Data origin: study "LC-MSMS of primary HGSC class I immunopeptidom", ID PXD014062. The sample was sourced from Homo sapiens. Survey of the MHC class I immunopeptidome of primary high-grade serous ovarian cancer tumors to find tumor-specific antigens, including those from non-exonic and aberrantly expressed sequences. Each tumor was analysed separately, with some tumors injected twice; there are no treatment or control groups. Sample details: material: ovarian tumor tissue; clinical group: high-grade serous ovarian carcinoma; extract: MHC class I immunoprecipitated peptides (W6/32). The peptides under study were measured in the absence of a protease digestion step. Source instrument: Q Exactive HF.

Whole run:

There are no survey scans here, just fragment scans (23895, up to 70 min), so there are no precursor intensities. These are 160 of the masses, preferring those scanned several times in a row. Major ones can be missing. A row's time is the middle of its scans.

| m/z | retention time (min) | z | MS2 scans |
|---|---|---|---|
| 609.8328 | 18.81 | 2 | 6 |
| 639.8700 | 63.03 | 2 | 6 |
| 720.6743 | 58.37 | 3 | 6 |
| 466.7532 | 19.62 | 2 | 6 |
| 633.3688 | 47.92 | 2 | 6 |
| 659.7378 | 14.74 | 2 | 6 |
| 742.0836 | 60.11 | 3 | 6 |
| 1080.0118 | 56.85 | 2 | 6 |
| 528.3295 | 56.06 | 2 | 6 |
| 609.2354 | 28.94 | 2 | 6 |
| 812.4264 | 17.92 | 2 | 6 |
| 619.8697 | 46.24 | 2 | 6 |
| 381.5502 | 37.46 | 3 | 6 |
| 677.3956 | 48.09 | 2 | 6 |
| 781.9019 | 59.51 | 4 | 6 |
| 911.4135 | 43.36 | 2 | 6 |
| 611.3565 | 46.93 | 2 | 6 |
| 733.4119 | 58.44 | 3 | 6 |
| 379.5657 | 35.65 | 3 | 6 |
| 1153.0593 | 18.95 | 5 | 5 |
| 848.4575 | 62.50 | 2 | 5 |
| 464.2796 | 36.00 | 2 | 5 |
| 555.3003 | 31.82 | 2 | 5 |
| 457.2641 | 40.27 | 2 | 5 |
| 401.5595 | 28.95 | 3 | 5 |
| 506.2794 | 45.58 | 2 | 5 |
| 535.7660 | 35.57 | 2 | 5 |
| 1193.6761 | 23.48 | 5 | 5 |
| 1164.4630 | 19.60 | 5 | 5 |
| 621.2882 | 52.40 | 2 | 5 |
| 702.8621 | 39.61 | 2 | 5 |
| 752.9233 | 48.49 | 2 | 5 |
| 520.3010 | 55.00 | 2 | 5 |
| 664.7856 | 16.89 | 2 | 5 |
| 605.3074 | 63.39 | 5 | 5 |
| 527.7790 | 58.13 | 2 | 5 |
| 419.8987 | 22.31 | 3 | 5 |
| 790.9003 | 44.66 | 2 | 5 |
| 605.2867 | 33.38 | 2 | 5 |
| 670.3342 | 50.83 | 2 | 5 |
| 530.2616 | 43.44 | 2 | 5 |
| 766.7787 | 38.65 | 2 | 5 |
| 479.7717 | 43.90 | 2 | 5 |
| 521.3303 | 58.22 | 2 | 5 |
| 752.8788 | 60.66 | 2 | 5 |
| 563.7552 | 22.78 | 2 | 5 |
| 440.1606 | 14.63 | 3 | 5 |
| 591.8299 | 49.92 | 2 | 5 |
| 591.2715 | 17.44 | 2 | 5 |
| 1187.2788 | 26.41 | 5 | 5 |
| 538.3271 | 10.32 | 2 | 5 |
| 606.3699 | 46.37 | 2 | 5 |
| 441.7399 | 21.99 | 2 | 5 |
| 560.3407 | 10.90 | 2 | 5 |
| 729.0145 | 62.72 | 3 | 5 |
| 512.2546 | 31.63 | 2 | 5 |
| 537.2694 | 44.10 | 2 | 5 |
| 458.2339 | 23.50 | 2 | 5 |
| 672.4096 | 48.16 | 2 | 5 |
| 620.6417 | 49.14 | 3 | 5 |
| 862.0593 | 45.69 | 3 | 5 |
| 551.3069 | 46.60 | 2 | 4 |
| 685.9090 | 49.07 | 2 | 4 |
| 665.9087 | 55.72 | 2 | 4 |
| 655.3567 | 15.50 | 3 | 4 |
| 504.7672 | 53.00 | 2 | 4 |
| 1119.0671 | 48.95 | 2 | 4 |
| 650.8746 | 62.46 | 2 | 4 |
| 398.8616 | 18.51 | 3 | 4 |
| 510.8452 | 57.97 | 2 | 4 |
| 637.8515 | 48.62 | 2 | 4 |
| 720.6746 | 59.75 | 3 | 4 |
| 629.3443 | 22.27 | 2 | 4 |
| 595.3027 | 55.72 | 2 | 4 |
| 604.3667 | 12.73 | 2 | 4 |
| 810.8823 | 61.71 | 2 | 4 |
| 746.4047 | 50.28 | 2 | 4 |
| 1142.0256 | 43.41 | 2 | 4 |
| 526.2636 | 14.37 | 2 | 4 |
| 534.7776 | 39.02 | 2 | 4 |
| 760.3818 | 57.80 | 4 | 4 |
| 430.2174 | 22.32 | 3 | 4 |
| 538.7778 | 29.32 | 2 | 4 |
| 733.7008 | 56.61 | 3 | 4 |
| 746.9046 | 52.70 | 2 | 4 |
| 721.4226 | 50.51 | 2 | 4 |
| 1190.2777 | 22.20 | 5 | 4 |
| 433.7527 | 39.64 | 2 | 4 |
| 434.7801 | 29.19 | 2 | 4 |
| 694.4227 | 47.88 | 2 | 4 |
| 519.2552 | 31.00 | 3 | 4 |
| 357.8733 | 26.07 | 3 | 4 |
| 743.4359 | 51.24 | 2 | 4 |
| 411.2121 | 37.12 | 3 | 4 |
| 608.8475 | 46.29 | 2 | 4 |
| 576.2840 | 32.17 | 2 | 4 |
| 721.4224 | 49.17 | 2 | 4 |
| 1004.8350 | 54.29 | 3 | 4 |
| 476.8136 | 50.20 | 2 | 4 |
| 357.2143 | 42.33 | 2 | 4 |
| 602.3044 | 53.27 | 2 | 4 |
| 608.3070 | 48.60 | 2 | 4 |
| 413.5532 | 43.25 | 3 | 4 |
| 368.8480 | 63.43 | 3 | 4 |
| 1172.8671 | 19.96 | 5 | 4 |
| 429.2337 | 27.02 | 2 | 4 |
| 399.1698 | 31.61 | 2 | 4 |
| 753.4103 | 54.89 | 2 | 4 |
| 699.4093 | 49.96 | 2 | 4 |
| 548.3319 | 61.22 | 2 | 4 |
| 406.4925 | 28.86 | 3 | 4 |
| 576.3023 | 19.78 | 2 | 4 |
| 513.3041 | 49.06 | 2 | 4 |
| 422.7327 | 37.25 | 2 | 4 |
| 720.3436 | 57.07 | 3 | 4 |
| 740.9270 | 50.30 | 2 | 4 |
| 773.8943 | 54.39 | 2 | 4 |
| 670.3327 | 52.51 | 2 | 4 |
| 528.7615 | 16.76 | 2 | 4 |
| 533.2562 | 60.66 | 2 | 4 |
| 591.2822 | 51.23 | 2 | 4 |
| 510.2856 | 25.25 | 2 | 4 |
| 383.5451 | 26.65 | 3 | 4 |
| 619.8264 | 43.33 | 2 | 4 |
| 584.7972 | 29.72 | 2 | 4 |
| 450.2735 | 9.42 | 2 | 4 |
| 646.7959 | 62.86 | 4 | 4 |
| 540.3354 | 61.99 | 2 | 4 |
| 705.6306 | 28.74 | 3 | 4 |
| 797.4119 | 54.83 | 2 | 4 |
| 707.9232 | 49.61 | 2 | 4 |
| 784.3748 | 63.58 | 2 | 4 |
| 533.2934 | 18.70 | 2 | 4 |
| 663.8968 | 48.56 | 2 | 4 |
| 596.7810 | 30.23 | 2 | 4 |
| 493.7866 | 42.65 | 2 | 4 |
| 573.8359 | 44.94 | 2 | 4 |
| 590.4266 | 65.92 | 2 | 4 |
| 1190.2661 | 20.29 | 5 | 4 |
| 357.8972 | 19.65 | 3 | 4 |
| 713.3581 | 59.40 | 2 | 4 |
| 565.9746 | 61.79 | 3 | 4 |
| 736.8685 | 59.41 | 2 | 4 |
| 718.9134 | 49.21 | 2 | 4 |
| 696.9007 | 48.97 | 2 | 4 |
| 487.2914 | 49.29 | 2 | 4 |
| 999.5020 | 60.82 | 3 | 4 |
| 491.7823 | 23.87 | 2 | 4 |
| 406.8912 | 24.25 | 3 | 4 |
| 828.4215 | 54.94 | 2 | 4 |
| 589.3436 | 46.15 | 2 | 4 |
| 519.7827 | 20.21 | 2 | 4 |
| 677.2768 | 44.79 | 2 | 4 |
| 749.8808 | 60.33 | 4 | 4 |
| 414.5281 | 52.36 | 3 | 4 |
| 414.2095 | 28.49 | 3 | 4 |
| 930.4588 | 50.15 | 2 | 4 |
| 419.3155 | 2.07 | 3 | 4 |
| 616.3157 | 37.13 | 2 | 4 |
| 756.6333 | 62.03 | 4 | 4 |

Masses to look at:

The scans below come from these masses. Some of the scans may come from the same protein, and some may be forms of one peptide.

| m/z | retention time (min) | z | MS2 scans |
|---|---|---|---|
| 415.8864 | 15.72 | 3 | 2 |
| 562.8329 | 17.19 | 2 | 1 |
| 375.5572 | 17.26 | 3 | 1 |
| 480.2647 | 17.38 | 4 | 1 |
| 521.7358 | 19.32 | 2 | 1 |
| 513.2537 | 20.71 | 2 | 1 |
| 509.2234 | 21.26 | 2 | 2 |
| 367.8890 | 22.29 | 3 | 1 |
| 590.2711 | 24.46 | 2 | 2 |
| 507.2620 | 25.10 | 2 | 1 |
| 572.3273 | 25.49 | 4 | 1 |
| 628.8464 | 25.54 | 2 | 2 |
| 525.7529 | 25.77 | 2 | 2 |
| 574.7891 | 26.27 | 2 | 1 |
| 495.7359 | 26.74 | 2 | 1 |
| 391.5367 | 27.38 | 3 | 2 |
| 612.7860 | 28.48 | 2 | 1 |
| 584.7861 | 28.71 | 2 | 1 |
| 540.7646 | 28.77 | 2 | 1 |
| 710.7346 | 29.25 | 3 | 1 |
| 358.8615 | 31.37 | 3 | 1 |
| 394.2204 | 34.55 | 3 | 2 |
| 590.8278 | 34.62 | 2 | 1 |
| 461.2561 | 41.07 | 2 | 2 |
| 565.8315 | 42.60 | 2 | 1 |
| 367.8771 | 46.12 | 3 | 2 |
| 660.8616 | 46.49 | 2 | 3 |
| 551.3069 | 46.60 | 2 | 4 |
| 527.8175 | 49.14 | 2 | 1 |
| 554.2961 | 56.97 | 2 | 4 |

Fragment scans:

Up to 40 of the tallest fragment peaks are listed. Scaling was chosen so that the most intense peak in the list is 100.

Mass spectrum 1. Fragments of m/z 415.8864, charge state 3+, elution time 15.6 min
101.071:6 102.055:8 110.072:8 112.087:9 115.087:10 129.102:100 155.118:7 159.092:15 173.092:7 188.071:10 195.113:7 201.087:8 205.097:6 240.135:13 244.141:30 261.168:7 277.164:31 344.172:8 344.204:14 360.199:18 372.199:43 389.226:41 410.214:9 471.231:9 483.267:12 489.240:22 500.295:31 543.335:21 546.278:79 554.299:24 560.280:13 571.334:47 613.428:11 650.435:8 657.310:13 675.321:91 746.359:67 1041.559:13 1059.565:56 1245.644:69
Fragment annotation: 205.097 y_1 | 546.278 y_4 | 675.321 y_5 | 746.359 y_6 | 244.141 b_2 | 372.199 b_3 | 500.295 b_4 | 571.334 b_5 | 1041.559 b_9 | 344.172 y_2-NH3 | 657.310 y_5-H2O | 483.267 b_4-NH3 | 554.299 b_5-NH3 | 277.164 b_5-H2O++ | 344.204 a_3 | 543.335 a_5 | 410.214 prec-NH3+++ | 1245.644 prec | 173.092 int AE-CO | 201.087 int AE | 471.231 int EGQR | 101.071 immonium Q | 102.055 immonium E | 112.087 immonium R-NH3 | 159.092 immonium W
Putative IDs:
1. RSQKAEGQRW (confidence 99%)
Source protein: Tapasin (TAPBP, O15533)

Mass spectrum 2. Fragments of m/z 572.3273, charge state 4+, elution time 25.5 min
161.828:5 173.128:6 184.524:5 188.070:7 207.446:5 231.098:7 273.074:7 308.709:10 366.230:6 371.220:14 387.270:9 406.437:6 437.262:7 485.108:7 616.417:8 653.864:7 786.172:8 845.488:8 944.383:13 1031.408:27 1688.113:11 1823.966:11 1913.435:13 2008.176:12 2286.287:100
Fragment annotation: 387.270 y_3 | 616.417 y_5 | 308.709 y_5++ | 366.230 y_6++ | 845.488 y_7 | 371.220 b_6++ | 2286.287 prec
Putative IDs:
1. TRRIVDGKVVSETNDTKVLR (confidence 90%)
Source protein: Keratin, type I cytoskeletal 18 (KRT18, P05783) (or a close relative)

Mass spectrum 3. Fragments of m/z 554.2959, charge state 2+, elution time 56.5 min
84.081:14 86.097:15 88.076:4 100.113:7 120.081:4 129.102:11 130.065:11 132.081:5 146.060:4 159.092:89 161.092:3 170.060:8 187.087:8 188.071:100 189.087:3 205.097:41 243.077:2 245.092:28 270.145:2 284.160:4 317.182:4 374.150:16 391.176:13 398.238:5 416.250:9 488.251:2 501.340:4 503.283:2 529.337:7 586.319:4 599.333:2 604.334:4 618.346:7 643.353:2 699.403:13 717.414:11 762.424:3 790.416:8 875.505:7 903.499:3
Fragment annotation: 205.097 y_1 | 391.176 y_2 | 189.087 b_2 | 317.182 b_3 | 416.250 b_4 | 503.283 b_5 | 604.334 b_6 | 717.414 b_7 | 903.499 b_8 | 187.087 y_1-H2O | 398.238 b_4-H2O | 586.319 b_6-H2O | 699.403 b_7-H2O | 161.092 a_2 | 488.251 int STIW | 84.081 immonium K-NH3 | 86.097 immonium L/I | 159.092 immonium W
Putative IDs:
1. TSKVSTIWW (confidence 99%)
Source protein: Mucin-4 (MUC4, Q99102)

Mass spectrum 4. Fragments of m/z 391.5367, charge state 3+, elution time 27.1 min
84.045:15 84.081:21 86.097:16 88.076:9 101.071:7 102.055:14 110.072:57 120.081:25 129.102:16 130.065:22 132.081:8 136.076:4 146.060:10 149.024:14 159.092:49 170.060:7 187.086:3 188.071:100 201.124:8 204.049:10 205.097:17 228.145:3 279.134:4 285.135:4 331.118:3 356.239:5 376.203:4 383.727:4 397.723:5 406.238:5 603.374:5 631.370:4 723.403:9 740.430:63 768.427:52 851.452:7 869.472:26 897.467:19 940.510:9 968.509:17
Fragment annotation: 205.097 y_1 | 228.145 b_2 | 356.239 b_3 | 631.370 b_5 | 768.427 b_6 | 897.467 b_7 | 968.509 b_8 | 187.086 y_1-H2O | 376.203 b_6-NH3++ | 603.374 a_5 | 740.430 a_6 | 869.472 a_7 | 940.510 a_8 | 84.045 immonium E-H2O | 84.081 immonium K-NH3 | 101.071 immonium Q | 102.055 immonium E | 110.072 immonium H | 120.081 immonium F | 159.092 immonium W
Putative IDs:
1. RAKQFHEAW (confidence 99%)
Source protein: Microtubule-actin cross-linking factor 1, isoforms 1/2/3/4/5 (MACF1, Q9UPN3) (or a close relative)

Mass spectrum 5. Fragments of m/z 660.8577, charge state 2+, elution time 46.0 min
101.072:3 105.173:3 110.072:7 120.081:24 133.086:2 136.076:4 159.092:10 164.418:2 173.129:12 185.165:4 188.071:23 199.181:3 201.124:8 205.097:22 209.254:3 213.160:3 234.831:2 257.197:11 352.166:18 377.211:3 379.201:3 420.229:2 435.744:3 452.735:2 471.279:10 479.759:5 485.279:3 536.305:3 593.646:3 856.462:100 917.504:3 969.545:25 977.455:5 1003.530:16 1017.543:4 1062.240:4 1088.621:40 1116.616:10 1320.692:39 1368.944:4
Fragment annotation: 205.097 y_1 | 352.166 y_2 | 201.124 b_2 | 485.279 b_4 | 856.462 b_7 | 969.545 b_8 | 1116.616 b_9 | 173.129 a_2 | 1088.621 a_9 | 101.072 immonium Q | 120.081 immonium F | 159.092 immonium W
Putative IDs:
1. VTQRKQDIFW (confidence 99%)
Source protein: Tight junction protein ZO-3 (TJP3, O95049)

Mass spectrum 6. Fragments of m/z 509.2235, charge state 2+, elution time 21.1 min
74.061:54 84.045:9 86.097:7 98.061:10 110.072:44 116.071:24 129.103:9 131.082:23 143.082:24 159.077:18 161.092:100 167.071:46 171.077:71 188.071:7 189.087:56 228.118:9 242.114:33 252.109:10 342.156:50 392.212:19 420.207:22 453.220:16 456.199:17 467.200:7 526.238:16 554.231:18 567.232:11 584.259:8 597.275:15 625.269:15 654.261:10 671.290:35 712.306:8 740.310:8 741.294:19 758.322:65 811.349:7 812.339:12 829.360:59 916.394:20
Fragment annotation: 342.156 y_2 | 456.199 y_3 | 584.259 y_4 | 671.290 y_5 | 758.322 y_6 | 829.360 y_7 | 916.394 y_8 | 189.087 b_2 | 567.232 y_4-NH3 | 654.261 y_5-NH3 | 740.310 y_6-H2O | 741.294 y_6-NH3 | 811.349 y_7-H2O | 812.339 y_7-NH3 | 171.077 b_2-H2O | 242.114 b_3-H2O | 74.061 a_1 | 161.092 a_2 | 131.082 int SA-CO | 159.077 int SA | 252.109 int NH | 467.200 int SQNH | 84.045 immonium Q-NH3 | 110.072 immonium H
Putative IDs:
1. TSASSQNHW (confidence 99%)
Source protein: Mucin-4 (MUC4, Q99102)

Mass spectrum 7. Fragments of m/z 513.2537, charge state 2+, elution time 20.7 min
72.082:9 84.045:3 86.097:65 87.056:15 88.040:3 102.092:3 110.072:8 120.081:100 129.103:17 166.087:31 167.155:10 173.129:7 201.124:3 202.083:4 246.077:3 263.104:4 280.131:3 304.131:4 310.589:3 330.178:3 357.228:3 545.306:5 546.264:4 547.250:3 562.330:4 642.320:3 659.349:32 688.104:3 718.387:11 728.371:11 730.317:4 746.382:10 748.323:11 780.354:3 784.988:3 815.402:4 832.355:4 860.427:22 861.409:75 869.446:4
Fragment annotation: 166.087 y_1 | 280.131 y_2 | 201.124 b_2 | 357.228 b_3 | 545.306 b_5 | 659.349 b_6 | 330.178 b_6++ | 746.382 b_7 | 860.427 b_8 | 263.104 y_2-NH3 | 642.320 b_6-NH3 | 728.371 b_7-H2O | 173.129 a_2 | 718.387 a_7 | 202.083 int NS | 86.097 immonium L/I | 87.056 immonium N | 120.081 immonium F
Putative IDs:
1. ISRSTNSNF (confidence 99%)
Source protein: Chromodomain Y-like protein (CDYL, Q9Y232)

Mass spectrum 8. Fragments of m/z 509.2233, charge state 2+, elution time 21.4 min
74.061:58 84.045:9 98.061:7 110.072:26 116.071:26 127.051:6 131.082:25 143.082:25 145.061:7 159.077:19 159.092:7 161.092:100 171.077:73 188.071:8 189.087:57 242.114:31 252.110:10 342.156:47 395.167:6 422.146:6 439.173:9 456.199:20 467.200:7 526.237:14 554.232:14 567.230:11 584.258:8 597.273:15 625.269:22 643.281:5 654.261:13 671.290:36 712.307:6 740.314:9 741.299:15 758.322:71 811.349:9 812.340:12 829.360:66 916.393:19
The same precursor as scan 6 and at about the same time. The peaks in common include scan 6's b_2, y_2, y_3, y_4, y_5, y_6, y_7 and y_8.
Fragment annotation: 342.156 y_2 | 456.199 y_3 | 584.258 y_4 | 671.290 y_5 | 758.322 y_6 | 829.360 y_7 | 916.393 y_8 | 189.087 b_2 | 439.173 y_3-NH3 | 567.230 y_4-NH3 | 654.261 y_5-NH3 | 740.314 y_6-H2O | 741.299 y_6-NH3 | 811.349 y_7-H2O | 812.340 y_7-NH3 | 171.077 b_2-H2O | 242.114 b_3-H2O | 74.061 a_1 | 161.092 a_2 | 131.082 int SA-CO | 159.077 int SA | 252.110 int NH | 467.200 int SQNH | 84.045 immonium Q-NH3 | 110.072 immonium H | 159.092 immonium W
Putative IDs:
1. TSASSQNHW (confidence 99%)
Source protein: Mucin-4 (MUC4, Q99102)

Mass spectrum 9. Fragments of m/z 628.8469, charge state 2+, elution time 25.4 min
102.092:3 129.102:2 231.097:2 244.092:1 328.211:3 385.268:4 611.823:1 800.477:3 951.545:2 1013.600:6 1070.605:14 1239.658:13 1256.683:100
Fragment annotation: 800.477 y_6 | 1013.600 y_8 | 244.092 b_2 | 951.545 b_8 | 1256.683 prec
Putative IDs:
1. NEGRPRIKTW (confidence 90%)
Source protein: Protein mono-ADP-ribosyltransferase PARP14 (PARP14, Q460N5)

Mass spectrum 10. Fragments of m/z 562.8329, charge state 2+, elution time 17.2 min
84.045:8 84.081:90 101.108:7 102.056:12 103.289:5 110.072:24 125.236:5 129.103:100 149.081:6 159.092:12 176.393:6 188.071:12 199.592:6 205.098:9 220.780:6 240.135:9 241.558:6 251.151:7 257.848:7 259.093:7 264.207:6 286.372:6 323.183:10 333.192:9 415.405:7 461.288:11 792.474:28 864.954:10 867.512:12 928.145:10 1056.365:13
Fragment annotation: 205.098 y_1 | 333.192 y_2 | 461.288 y_3 | 792.474 b_7 | 240.135 b_2-H2O | 101.108 a_1 | 323.183 int HGK | 84.045 immonium E-H2O | 84.081 immonium K-NH3 | 102.056 immonium E | 110.072 immonium H | 159.092 immonium W
Putative IDs:
1. KEVLHGKKW (confidence 99%)
Source protein: Protein mono-ADP-ribosyltransferase PARP14 (PARP14, Q460N5)

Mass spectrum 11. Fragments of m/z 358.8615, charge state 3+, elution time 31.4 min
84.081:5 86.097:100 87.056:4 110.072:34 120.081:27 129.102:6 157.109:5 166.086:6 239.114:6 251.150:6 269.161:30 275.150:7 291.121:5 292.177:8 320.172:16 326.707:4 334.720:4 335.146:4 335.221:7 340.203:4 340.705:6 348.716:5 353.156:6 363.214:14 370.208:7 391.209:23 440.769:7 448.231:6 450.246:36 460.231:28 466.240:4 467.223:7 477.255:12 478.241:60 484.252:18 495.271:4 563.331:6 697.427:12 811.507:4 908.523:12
Fragment annotation: 269.161 y_2 | 370.208 y_3 | 484.252 y_4 | 320.172 b_2 | 391.209 b_3 | 478.241 b_4 | 251.150 y_2-H2O | 466.240 y_4-H2O | 467.223 y_4-NH3 | 460.231 b_4-H2O | 292.177 a_2 | 363.214 a_3 | 450.246 a_4 | 239.114 int TH | 335.146 int NTH-H2O | 353.156 int NTH | 86.097 immonium L/I | 87.056 immonium N | 110.072 immonium H
Putative IDs:
1. RYASINTHL (confidence 99%)
Source protein: Casein kinase I isoform delta (CSNK1D, P48730) (or a close relative)

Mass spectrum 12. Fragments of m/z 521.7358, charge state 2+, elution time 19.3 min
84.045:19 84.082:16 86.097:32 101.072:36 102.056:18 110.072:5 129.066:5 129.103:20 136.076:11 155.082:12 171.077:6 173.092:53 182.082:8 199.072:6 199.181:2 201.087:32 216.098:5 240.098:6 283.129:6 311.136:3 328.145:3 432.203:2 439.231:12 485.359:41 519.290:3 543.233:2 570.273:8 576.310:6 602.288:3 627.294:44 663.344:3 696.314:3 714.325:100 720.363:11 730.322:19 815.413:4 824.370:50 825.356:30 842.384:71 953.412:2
Fragment annotation: 182.082 y_1 | 283.129 y_2 | 439.231 y_3 | 570.273 y_4 | 627.294 y_5 | 714.325 y_6 | 842.384 y_7 | 201.087 b_2 | 696.314 y_6-H2O | 824.370 y_7-H2O | 825.356 y_7-NH3 | 953.412 y_8-H2O | 311.136 b_3-H2O | 173.092 a_2 | 216.098 int QS | 432.203 int SGMR | 84.045 immonium E-H2O | 101.072 immonium Q | 102.056 immonium E | 136.076 immonium Y
Putative IDs:
1. AEQSGMRTY (confidence 99%)
Source protein: Pleckstrin homology domain-containing family A member 7 (PLEKHA7, Q6IQ23)

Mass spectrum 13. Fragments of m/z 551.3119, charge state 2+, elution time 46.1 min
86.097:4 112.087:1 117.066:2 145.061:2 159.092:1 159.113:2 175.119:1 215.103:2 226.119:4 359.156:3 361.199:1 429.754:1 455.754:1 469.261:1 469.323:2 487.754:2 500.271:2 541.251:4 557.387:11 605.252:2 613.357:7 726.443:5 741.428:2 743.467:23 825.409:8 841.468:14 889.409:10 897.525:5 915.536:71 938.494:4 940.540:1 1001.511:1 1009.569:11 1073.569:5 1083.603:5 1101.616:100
Fragment annotation: 361.199 y_2 | 743.467 y_5 | 429.754 y_6++ | 145.061 b_2 | 359.156 b_4 | 741.428 b_7 | 897.525 b_8 | 500.271 y_3-NH3 | 613.357 y_4-NH3 | 726.443 y_5-NH3 | 841.468 y_6-NH3 | 940.540 y_7-NH3 | 226.119 b_3-H2O | 117.066 a_2 | 1101.616 prec | 86.097 immonium L/I | 112.087 immonium R-NH3 | 159.092 immonium W
Putative IDs:
1. GSVDILRRW (confidence 99%)
Source protein: Protein-glutamine gamma-glutamyltransferase 2 (TGM2, P21980)

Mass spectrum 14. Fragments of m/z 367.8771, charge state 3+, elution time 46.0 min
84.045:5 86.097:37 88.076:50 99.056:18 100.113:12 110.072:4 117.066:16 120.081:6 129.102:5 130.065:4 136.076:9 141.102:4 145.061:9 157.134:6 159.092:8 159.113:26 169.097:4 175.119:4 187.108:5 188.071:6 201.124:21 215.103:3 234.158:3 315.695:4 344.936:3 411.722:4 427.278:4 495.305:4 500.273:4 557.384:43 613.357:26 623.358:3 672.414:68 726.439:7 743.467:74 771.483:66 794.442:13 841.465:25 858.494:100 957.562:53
Fragment annotation: 315.695 y_4++ | 743.467 y_5 | 858.494 y_6 | 957.562 y_7 | 145.061 b_2 | 500.273 y_3-NH3 | 613.357 y_4-NH3 | 726.439 y_5-NH3 | 841.465 y_6-NH3 | 117.066 a_2 | 159.113 int SV-CO | 169.097 int SV-H2O | 187.108 int SV | 215.103 int VD | 86.097 immonium L/I | 159.092 immonium W
Putative IDs:
1. GSVDILRRW (confidence 99%)
Source protein: Protein-glutamine gamma-glutamyltransferase 2 (TGM2, P21980)

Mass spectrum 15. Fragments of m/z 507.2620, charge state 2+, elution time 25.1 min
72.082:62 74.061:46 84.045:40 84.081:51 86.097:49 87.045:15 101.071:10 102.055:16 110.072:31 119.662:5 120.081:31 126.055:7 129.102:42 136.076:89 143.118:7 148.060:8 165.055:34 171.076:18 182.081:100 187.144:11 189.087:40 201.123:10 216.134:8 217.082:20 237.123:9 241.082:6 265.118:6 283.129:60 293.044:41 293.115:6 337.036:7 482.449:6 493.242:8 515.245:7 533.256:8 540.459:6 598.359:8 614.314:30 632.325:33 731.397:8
Fragment annotation: 182.081 y_1 | 283.129 y_2 | 217.082 b_2 | 533.256 b_5 | 632.325 b_6 | 731.397 b_7 | 265.118 y_2-H2O | 515.245 b_5-H2O | 614.314 b_6-H2O | 189.087 a_2 | 201.123 int TV | 216.134 int SK | 72.082 immonium V | 74.061 immonium T | 84.045 immonium E-H2O | 84.081 immonium K-NH3 | 102.055 immonium E | 136.076 immonium Y
Putative IDs:
1. SESKTVVTY (confidence 95%)
Source protein: ICOS ligand (ICOSLG, O75144)

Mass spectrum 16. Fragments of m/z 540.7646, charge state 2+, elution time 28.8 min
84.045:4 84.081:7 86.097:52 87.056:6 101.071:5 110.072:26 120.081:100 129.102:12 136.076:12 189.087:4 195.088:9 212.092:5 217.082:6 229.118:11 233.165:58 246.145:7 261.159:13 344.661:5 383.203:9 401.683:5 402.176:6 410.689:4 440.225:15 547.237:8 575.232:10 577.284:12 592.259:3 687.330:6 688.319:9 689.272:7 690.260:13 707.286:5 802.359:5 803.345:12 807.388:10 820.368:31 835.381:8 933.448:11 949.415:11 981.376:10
Fragment annotation: 246.145 y_2 | 383.203 y_3 | 440.225 y_4 | 577.284 y_5 | 820.368 y_7 | 410.689 y_7++ | 933.448 y_8 | 261.159 b_2 | 835.381 b_7 | 229.118 y_2-NH3 | 688.319 y_6-NH3 | 344.661 y_6-NH3++ | 802.359 y_7-H2O | 803.345 y_7-NH3 | 401.683 y_7-H2O++ | 402.176 y_7-NH3++ | 233.165 a_2 | 807.388 a_7 | 195.088 int HG | 84.045 immonium Q-NH3 | 86.097 immonium L/I | 87.056 immonium N | 101.071 immonium Q | 110.072 immonium H | 120.081 immonium F
Putative IDs:
1. FLDQHGHNL (confidence 99%)
Source protein: Microtubule-actin cross-linking factor 1, isoforms 1/2/3/4/5 (MACF1, Q9UPN3)

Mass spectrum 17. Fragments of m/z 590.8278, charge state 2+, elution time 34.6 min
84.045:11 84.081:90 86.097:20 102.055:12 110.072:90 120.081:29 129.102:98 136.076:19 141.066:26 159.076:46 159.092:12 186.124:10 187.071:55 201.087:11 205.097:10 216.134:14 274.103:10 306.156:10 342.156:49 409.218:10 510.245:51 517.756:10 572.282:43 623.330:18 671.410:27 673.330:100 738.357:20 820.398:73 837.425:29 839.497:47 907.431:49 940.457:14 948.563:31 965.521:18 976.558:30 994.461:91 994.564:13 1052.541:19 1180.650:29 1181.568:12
Fragment annotation: 205.097 y_1 | 342.156 y_2 | 510.245 y_4 | 623.330 y_5 | 738.357 y_6 | 837.425 y_7 | 965.521 y_8 | 216.134 b_2 | 671.410 b_6 | 839.497 b_8 | 976.558 b_9 | 948.563 a_9 | 1180.650 prec | 306.156 int PAH | 84.081 immonium K-NH3 | 86.097 immonium L/I | 110.072 immonium H | 159.092 immonium W
Putative IDs:
1. KSKVDIPAHW (confidence 99%)
Source protein: Protein mono-ADP-ribosyltransferase PARP14 (PARP14, Q460N5)
Probably co-isolated: GESSFTYRAY (2+, m/z 590.77): 187.071 b_2 | 274.103 b_3 | 409.218 y_3 | 572.282 y_4 | 673.330 y_5 | 820.398 y_6 | 907.431 y_7 | 994.461 y_8

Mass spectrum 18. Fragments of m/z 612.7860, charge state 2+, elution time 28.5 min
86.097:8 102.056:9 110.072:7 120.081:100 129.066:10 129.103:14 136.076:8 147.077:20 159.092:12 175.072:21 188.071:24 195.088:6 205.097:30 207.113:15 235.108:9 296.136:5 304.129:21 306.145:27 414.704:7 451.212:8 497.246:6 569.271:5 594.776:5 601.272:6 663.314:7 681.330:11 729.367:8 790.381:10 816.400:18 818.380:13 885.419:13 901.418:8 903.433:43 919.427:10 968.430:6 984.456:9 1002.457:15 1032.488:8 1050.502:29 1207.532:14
Fragment annotation: 205.097 y_1 | 306.145 y_2 | 601.272 y_5 | 729.367 y_6 | 816.400 y_7 | 903.433 y_8 | 1050.502 y_9 | 569.271 y_10++ | 175.072 b_2 | 818.380 b_8 | 919.427 b_9 | 885.419 y_8-H2O | 1032.488 y_9-H2O | 304.129 b_3-H2O | 663.314 b_7-H2O | 901.418 b_9-H2O | 451.212 b_9-H2O++ | 1002.457 b_10-H2O | 147.077 a_2 | 790.381 a_8 | 195.088 int GH | 207.113 int SF-CO | 235.108 int SF | 296.136 int GHT | 110.072 immonium H | 120.081 immonium F | 159.092 immonium W
Putative IDs:
1. SSFSSKGHTTW (confidence 99%)
Source protein: Mucin-4 (MUC4, Q99102)

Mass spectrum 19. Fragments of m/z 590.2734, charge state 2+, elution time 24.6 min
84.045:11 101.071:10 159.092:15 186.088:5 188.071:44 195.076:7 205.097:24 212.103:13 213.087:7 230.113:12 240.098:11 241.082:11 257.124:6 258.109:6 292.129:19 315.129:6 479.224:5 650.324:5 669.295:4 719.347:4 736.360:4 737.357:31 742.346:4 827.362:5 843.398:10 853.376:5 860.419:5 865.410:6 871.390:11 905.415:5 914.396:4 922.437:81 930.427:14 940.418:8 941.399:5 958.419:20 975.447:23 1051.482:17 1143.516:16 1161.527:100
Fragment annotation: 205.097 y_1 | 292.129 y_2 | 650.324 y_5 | 737.357 y_6 | 865.410 y_7 | 922.437 y_8 | 1051.482 y_9 | 258.109 b_2 | 315.129 b_3 | 975.447 b_9 | 719.347 y_6-H2O | 905.415 y_8-NH3 | 240.098 b_2-H2O | 241.082 b_2-NH3 | 669.295 b_6-NH3 | 871.390 b_8-NH3 | 958.419 b_9-NH3 | 479.224 b_9-H2O++ | 101.071 a_1 | 230.113 a_2 | 186.088 int GQ | 84.045 immonium E-H2O | 159.092 immonium W
Putative IDs:
1. QEGQSRTTSW (confidence 99%)
Source protein: Mucin-4 (MUC4, Q99102)

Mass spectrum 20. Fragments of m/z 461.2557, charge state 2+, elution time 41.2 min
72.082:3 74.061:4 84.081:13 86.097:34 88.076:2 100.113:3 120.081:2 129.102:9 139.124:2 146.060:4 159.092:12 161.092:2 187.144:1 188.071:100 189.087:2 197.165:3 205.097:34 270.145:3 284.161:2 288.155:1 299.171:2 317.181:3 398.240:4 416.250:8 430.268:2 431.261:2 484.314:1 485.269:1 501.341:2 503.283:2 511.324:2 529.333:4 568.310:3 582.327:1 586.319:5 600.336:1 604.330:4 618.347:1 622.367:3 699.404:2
Compared with scan 3, the neutral mass is about 186.08 Da lighter. Recurring here: that scan's b_2, b_3, b_4, b_5, b_6 and y_1.
Fragment annotation: 205.097 y_1 | 189.087 b_2 | 317.181 b_3 | 416.250 b_4 | 503.283 b_5 | 604.330 b_6 | 299.171 b_3-H2O | 398.240 b_4-H2O | 485.269 b_5-H2O | 586.319 b_6-H2O | 699.404 b_7-H2O | 74.061 a_1 | 161.092 a_2 | 270.145 int VST-H2O | 288.155 int VST | 72.082 immonium V | 84.081 immonium K-NH3 | 86.097 immonium L/I | 159.092 immonium W
Putative IDs:
1. TSKVSTIW (confidence 99%)
Source protein: Mucin-4 (MUC4, Q99102)

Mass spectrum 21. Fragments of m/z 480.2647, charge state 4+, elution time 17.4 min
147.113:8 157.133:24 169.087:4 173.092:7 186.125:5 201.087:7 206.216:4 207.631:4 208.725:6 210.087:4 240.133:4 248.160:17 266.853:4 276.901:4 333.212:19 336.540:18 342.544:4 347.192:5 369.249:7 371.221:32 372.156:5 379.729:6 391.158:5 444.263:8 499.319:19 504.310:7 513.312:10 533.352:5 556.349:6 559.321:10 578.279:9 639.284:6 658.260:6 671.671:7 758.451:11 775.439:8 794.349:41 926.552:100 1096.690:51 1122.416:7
Fragment annotation: 147.113 y_1 | 248.160 y_2 | 578.279 y_5 | 794.349 y_7 | 207.631 b_3++ | 371.221 b_6++ | 926.552 b_8 | 513.312 b_9++ | 342.544 b_9+++ | 173.092 y_3-H2O++ | 504.310 b_9-H2O++ | 186.125 int GK
Putative IDs:
1. TRRIVDGKVVSETNDTK (confidence 99%)
Source protein: Keratin, type I cytoskeletal 18 (KRT18, P05783) (or a close relative)

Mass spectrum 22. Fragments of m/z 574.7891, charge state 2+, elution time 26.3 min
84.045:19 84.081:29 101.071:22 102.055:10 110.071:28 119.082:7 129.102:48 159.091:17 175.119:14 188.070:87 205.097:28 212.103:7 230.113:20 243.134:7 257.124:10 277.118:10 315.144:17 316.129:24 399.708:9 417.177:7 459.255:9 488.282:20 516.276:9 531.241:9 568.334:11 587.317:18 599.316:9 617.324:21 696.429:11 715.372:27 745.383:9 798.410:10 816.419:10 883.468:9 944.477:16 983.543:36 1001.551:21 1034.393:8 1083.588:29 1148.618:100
Fragment annotation: 205.097 y_1 | 459.255 b_5 | 516.276 b_6 | 587.317 b_7 | 715.372 b_8 | 816.419 b_9 | 944.477 b_10 | 315.144 y_2-H2O | 316.129 y_2-NH3 | 417.177 y_3-NH3 | 798.410 b_9-H2O | 399.708 b_9-H2O++ | 488.282 a_6 | 212.103 int TGA-H2O | 230.113 int TGA | 257.124 int GAQ | 84.045 immonium Q-NH3 | 84.081 immonium K-NH3 | 101.071 immonium Q | 159.091 immonium W
Putative IDs:
1. KTTGAGAQTQW (confidence 99%)
Source protein: Mucin-4 (MUC4, Q99102)

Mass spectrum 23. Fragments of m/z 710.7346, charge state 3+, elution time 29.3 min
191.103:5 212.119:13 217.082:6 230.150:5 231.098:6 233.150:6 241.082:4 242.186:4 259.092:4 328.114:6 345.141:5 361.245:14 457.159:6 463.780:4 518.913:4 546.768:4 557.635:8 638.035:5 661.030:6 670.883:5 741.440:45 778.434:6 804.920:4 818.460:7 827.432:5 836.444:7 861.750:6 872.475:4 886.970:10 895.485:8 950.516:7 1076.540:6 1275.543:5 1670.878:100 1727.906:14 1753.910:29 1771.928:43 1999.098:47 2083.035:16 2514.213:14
Fragment annotation: 741.440 b_6 | 463.780 b_8++ | 670.883 b_12++ | 778.434 b_14++ | 1670.878 b_15 | 1771.928 b_16 | 950.516 b_17++ | 1999.098 b_18 | 827.432 b_15-NH3++ | 1753.910 b_16-H2O | 217.082 int SE | 230.150 int TK | 231.098 int ET | 345.141 int ETN
Putative IDs:
1. TRRIVDGKVVSETNDTKVL (confidence 90%)
Source protein: Keratin, type I cytoskeletal 18 (KRT18, P05783) (or a close relative)

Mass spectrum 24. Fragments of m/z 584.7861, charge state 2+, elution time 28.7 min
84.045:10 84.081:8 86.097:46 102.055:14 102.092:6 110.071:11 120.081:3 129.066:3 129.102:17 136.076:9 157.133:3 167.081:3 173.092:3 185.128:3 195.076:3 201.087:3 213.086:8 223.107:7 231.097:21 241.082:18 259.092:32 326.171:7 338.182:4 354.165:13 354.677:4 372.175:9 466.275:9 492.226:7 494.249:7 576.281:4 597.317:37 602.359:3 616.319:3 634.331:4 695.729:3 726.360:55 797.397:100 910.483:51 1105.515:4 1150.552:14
Fragment annotation: 338.182 y_2 | 466.275 y_3 | 597.317 y_4 | 726.360 y_5 | 797.397 y_6 | 910.483 y_7 | 259.092 b_2 | 372.175 b_3 | 494.249 b_8++ | 354.677 y_5-H2O++ | 241.082 b_2-H2O | 354.165 b_3-H2O | 102.055 a_1 | 231.097 a_2 | 157.133 int LA-CO | 173.092 int AE-CO | 185.128 int LA | 201.087 int AE | 84.045 immonium E-H2O | 84.081 immonium K-NH3 | 86.097 immonium L/I | 136.076 immonium Y
Putative IDs:
1. EELAEMKRY (confidence 99%)
Source protein: Ankycorbin (RAI14, Q9P0K7)

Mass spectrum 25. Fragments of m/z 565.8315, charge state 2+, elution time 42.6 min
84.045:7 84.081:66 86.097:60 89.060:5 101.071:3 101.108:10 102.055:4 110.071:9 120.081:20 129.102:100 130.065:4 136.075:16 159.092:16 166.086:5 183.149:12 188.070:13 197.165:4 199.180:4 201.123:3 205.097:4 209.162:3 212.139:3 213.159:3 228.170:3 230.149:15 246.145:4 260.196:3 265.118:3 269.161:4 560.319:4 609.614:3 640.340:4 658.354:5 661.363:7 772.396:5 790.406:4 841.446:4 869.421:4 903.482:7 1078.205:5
Fragment annotation: 246.145 y_2 | 560.319 y_4 | 661.363 y_5 | 790.406 y_6 | 903.482 y_7 | 228.170 b_2 | 772.396 y_6-H2O | 101.108 a_1 | 84.045 immonium E-H2O | 84.081 immonium K-NH3 | 86.097 immonium L/I | 102.055 immonium E | 159.092 immonium W
Putative IDs:
1. KVLETKWNL (confidence 99%)
Source protein: Keratin, type II cytoskeletal 3 (KRT3, P12035) (or a close relative), a common contaminant

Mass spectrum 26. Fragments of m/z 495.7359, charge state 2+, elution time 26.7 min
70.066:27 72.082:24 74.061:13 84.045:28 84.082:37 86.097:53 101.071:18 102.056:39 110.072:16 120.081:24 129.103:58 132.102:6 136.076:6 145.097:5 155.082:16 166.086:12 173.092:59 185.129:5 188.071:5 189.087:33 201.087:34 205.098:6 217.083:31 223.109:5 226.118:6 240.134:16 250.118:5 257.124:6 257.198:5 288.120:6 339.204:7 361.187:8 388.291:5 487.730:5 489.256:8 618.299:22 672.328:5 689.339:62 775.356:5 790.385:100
Fragment annotation: 205.098 y_1 | 489.256 y_4 | 618.299 y_5 | 689.339 y_6 | 790.385 y_7 | 201.087 b_2 | 173.092 a_2 | 74.061 immonium T | 84.045 immonium E-H2O | 102.056 immonium E
Putative IDs:
1. AETAERAGW (confidence 99%)
Source protein: Interferon regulatory factor 7 (IRF7, Q92985)

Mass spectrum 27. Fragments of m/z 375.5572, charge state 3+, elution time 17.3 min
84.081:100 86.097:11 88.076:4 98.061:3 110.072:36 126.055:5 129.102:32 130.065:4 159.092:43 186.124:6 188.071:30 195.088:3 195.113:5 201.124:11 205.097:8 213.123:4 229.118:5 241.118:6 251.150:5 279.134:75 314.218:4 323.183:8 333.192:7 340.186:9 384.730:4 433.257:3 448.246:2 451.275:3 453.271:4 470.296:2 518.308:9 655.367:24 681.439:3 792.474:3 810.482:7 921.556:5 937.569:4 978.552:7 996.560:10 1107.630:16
The same neutral mass as scan 10, in a different charge state and at about the same time. The peaks in common include scan 10's b_7, y_1 and y_2.
Fragment annotation: 205.097 y_1 | 333.192 y_2 | 518.308 y_4 | 655.367 y_5 | 384.730 y_6++ | 996.560 y_8 | 470.296 b_4 | 792.474 b_7 | 978.552 y_8-H2O | 241.118 b_2-NH3 | 340.186 b_3-NH3 | 453.271 b_4-NH3 | 314.218 int GKK | 323.183 int HGK | 451.275 int HGKK | 84.081 immonium K-NH3 | 86.097 immonium L/I | 110.072 immonium H | 159.092 immonium W
Putative IDs:
1. KEVLHGKKW (confidence 99%)
Source protein: Protein mono-ADP-ribosyltransferase PARP14 (PARP14, Q460N5)

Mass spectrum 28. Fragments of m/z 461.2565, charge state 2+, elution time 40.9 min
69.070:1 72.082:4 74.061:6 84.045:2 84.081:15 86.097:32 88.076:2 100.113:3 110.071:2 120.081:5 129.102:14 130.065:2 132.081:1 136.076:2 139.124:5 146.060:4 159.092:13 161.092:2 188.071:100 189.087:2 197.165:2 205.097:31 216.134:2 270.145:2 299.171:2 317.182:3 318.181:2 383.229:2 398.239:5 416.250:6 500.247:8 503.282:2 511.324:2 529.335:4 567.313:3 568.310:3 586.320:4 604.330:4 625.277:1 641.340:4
The same precursor as scan 20 and at about the same time. Recurring here: scan 20's b_2, b_3, b_4, b_5, b_6 and y_1.
Fragment annotation: 205.097 y_1 | 318.181 y_2 | 189.087 b_2 | 317.182 b_3 | 416.250 b_4 | 503.282 b_5 | 604.330 b_6 | 299.171 b_3-H2O | 398.239 b_4-H2O | 586.320 b_6-H2O | 74.061 a_1 | 161.092 a_2 | 72.082 immonium V | 84.081 immonium K-NH3 | 86.097 immonium L/I | 159.092 immonium W
Putative IDs:
1. TSKVSTIW (confidence 99%)
Source protein: Mucin-4 (MUC4, Q99102)

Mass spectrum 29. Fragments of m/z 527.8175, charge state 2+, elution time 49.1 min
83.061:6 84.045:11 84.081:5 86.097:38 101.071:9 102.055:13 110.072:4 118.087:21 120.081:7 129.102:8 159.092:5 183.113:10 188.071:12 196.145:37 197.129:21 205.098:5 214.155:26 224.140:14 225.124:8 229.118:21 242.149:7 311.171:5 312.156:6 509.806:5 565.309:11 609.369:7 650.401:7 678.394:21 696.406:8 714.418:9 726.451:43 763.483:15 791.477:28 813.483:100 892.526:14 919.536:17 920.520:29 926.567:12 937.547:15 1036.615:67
Fragment annotation: 118.087 y_1 | 726.451 y_6 | 813.483 y_7 | 926.567 y_8 | 242.149 b_2 | 937.547 b_8 | 229.118 y_2-H2O | 224.140 b_2-H2O | 225.124 b_2-NH3 | 311.171 b_3-H2O | 312.156 b_3-NH3 | 565.309 b_5-NH3 | 678.394 b_6-NH3 | 791.477 b_7-NH3 | 919.536 b_8-H2O | 920.520 b_8-NH3 | 101.071 a_1 | 214.155 a_2 | 609.369 int PRLLE | 84.045 immonium E-H2O | 86.097 immonium L/I | 102.055 immonium E
Putative IDs:
1. QLSPRLLEV (confidence 99%)
Source protein: Protein mono-ADP-ribosyltransferase PARP14 (PARP14, Q460N5)

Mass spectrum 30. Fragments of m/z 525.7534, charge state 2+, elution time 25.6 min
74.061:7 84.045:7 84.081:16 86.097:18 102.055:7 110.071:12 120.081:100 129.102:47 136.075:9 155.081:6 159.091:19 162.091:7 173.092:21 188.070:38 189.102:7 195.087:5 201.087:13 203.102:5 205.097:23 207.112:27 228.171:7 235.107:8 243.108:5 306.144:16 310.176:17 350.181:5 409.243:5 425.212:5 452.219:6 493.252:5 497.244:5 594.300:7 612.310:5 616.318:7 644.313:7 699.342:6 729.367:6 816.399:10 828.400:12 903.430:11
Relative to scan 18, the neutral mass is about 174.07 Da lighter. Shared peaks include scan 18's y_1, y_2, y_6, y_7 and y_8. Shifted by that mass: scan 18's b_8 to 644.313 (b_6 here).
Fragment annotation: 205.097 y_1 | 306.144 y_2 | 729.367 y_6 | 816.399 y_7 | 903.430 y_8 | 452.219 y_8++ | 235.107 b_2 | 644.313 b_6 | 828.400 b_8-H2O | 207.112 a_2 | 616.318 a_6 | 195.087 int GH | 203.102 int TT | 74.061 immonium T | 84.081 immonium K-NH3 | 110.071 immonium H | 120.081 immonium F | 159.091 immonium W
Putative IDs:
1. FSSKGHTTW (confidence 99%)
Source protein: Mucin-4 (MUC4, Q99102)

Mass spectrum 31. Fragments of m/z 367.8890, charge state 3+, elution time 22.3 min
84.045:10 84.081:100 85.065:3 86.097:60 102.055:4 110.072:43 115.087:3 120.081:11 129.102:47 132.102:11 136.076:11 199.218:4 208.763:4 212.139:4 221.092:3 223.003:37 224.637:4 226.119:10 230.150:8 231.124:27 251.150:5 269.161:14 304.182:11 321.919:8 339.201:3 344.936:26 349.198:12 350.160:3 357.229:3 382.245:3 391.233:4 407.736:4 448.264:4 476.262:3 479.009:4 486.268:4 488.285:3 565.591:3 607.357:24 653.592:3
Fragment annotation: 132.102 y_1 | 269.161 y_2 | 382.245 y_3 | 607.357 y_5 | 304.182 y_5++ | 230.150 b_2 | 251.150 y_2-H2O | 212.139 b_2-H2O | 339.201 int PQL | 476.262 int HPQL | 84.045 immonium Q-NH3 | 84.081 immonium K-NH3 | 86.097 immonium L/I | 110.072 immonium H
Putative IDs:
1. KTKHPQLHI (confidence 99%)
Source protein: Casein kinase I isoform delta (CSNK1D, P48730) (or a close relative)

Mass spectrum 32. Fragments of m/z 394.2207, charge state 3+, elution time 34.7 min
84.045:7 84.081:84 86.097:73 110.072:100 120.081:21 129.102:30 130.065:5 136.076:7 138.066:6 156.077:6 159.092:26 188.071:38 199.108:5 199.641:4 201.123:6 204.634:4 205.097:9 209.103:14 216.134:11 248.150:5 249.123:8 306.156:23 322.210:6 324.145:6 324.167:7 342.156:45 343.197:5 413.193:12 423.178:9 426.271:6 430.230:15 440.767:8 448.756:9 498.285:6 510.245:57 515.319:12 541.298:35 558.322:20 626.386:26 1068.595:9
The same neutral mass as scan 17, in a different charge state and at about the same time. Shared peaks include that scan's b_2, y_1, y_2 and y_4.
Fragment annotation: 205.097 y_1 | 342.156 y_2 | 413.193 y_3 | 510.245 y_4 | 216.134 b_2 | 558.322 b_5 | 324.145 y_2-H2O | 199.108 b_2-NH3 | 426.271 b_4-NH3 | 541.298 b_5-NH3 | 209.103 int AH | 306.156 int PAH | 343.197 int KVD | 430.230 int SKVD | 84.081 immonium K-NH3 | 86.097 immonium L/I | 110.072 immonium H | 159.092 immonium W
Putative IDs:
1. KSKVDIPAHW (confidence 99%)
Source protein: Protein mono-ADP-ribosyltransferase PARP14 (PARP14, Q460N5)

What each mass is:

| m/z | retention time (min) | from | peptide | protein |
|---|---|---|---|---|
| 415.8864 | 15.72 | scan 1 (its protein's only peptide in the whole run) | RSQKAEGQRW | TAPBP (rests on one peptide) |
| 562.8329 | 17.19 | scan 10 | KEVLHGKKW | PARP14 |
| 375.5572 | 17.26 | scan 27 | KEVLHGKKW | PARP14 |
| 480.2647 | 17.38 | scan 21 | TRRIVDGKVVSETNDTK | KRT18 (or a close relative) |
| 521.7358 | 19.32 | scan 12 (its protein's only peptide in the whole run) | AEQSGMRTY | PLEKHA7 (rests on one peptide) |
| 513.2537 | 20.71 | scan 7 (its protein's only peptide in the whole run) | ISRSTNSNF | CDYL (rests on one peptide) |
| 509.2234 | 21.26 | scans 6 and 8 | TSASSQNHW | MUC4 |
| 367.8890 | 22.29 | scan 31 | KTKHPQLHI | CSNK1D (or a close relative) |
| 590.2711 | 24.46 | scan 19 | QEGQSRTTSW | MUC4 |
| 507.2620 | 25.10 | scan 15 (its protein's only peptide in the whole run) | SESKTVVTY | ICOSLG (rests on one peptide) |
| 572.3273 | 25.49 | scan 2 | TRRIVDGKVVSETNDTKVLR | KRT18 (or a close relative) |
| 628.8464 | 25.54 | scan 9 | NEGRPRIKTW | PARP14 |
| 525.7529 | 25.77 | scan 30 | FSSKGHTTW | MUC4 |
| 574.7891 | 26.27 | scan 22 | KTTGAGAQTQW | MUC4 |
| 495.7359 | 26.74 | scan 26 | AETAERAGW | IRF7 |
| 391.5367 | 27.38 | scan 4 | RAKQFHEAW | MACF1 (or a close relative) |
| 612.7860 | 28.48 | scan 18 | SSFSSKGHTTW | MUC4 |
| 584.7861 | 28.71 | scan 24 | EELAEMKRY | RAI14 |
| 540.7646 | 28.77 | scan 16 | FLDQHGHNL | MACF1 |
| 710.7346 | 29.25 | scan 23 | TRRIVDGKVVSETNDTKVL | KRT18 (or a close relative) |
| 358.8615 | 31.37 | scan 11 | RYASINTHL | CSNK1D (or a close relative) |
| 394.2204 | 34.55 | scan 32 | KSKVDIPAHW | PARP14 |
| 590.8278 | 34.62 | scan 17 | KSKVDIPAHW | PARP14 |
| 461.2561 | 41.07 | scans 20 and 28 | TSKVSTIW | MUC4 |
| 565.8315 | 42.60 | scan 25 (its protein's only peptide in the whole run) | KVLETKWNL | KRT3 (or a close relative), a contaminant (rests on one peptide) |
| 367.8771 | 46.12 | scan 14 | GSVDILRRW | TGM2 |
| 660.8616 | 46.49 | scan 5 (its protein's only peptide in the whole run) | VTQRKQDIFW | TJP3 (rests on one peptide) |
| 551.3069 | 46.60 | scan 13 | GSVDILRRW | TGM2 |
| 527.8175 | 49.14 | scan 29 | QLSPRLLEV | PARP14 |
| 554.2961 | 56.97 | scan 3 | TSKVSTIWW | MUC4 |

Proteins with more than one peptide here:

- Scans 2, 21 and 23: 3 peptides of Keratin, type I cytoskeletal 18 (KRT18, P05783). These scans cover residues 410-429 of its 430 residues.
- Scans 3, 6, 8, 18, 19, 20, 22, 28 and 30: 7 peptides of Mucin-4 (MUC4, Q99102). These scans cover residues 175-184, 191-199, 422-430, 490-500 and 557-567 of its 5412 residues.
- Scans 4 and 16: 2 peptides of Microtubule-actin cross-linking factor 1, isoforms 1/2/3/4/5 (MACF1, Q9UPN3). These scans cover residues 3836-3844 and 6552-6560 of its 7388 residues. 1 of the peptides could also come from a close relative.
- Scans 9, 10, 17, 27, 29 and 32: 4 peptides of Protein mono-ADP-ribosyltransferase PARP14 (PARP14, Q460N5). These scans cover residues 218-226, 374-383, 606-614 and 1600-1609 of its 1801 residues.
- Scans 11 and 31: 2 peptides of Casein kinase I isoform delta (CSNK1D, P48730). These scans cover residues 43-51 and 178-186 of its 415 residues. Each could also come from a close relative.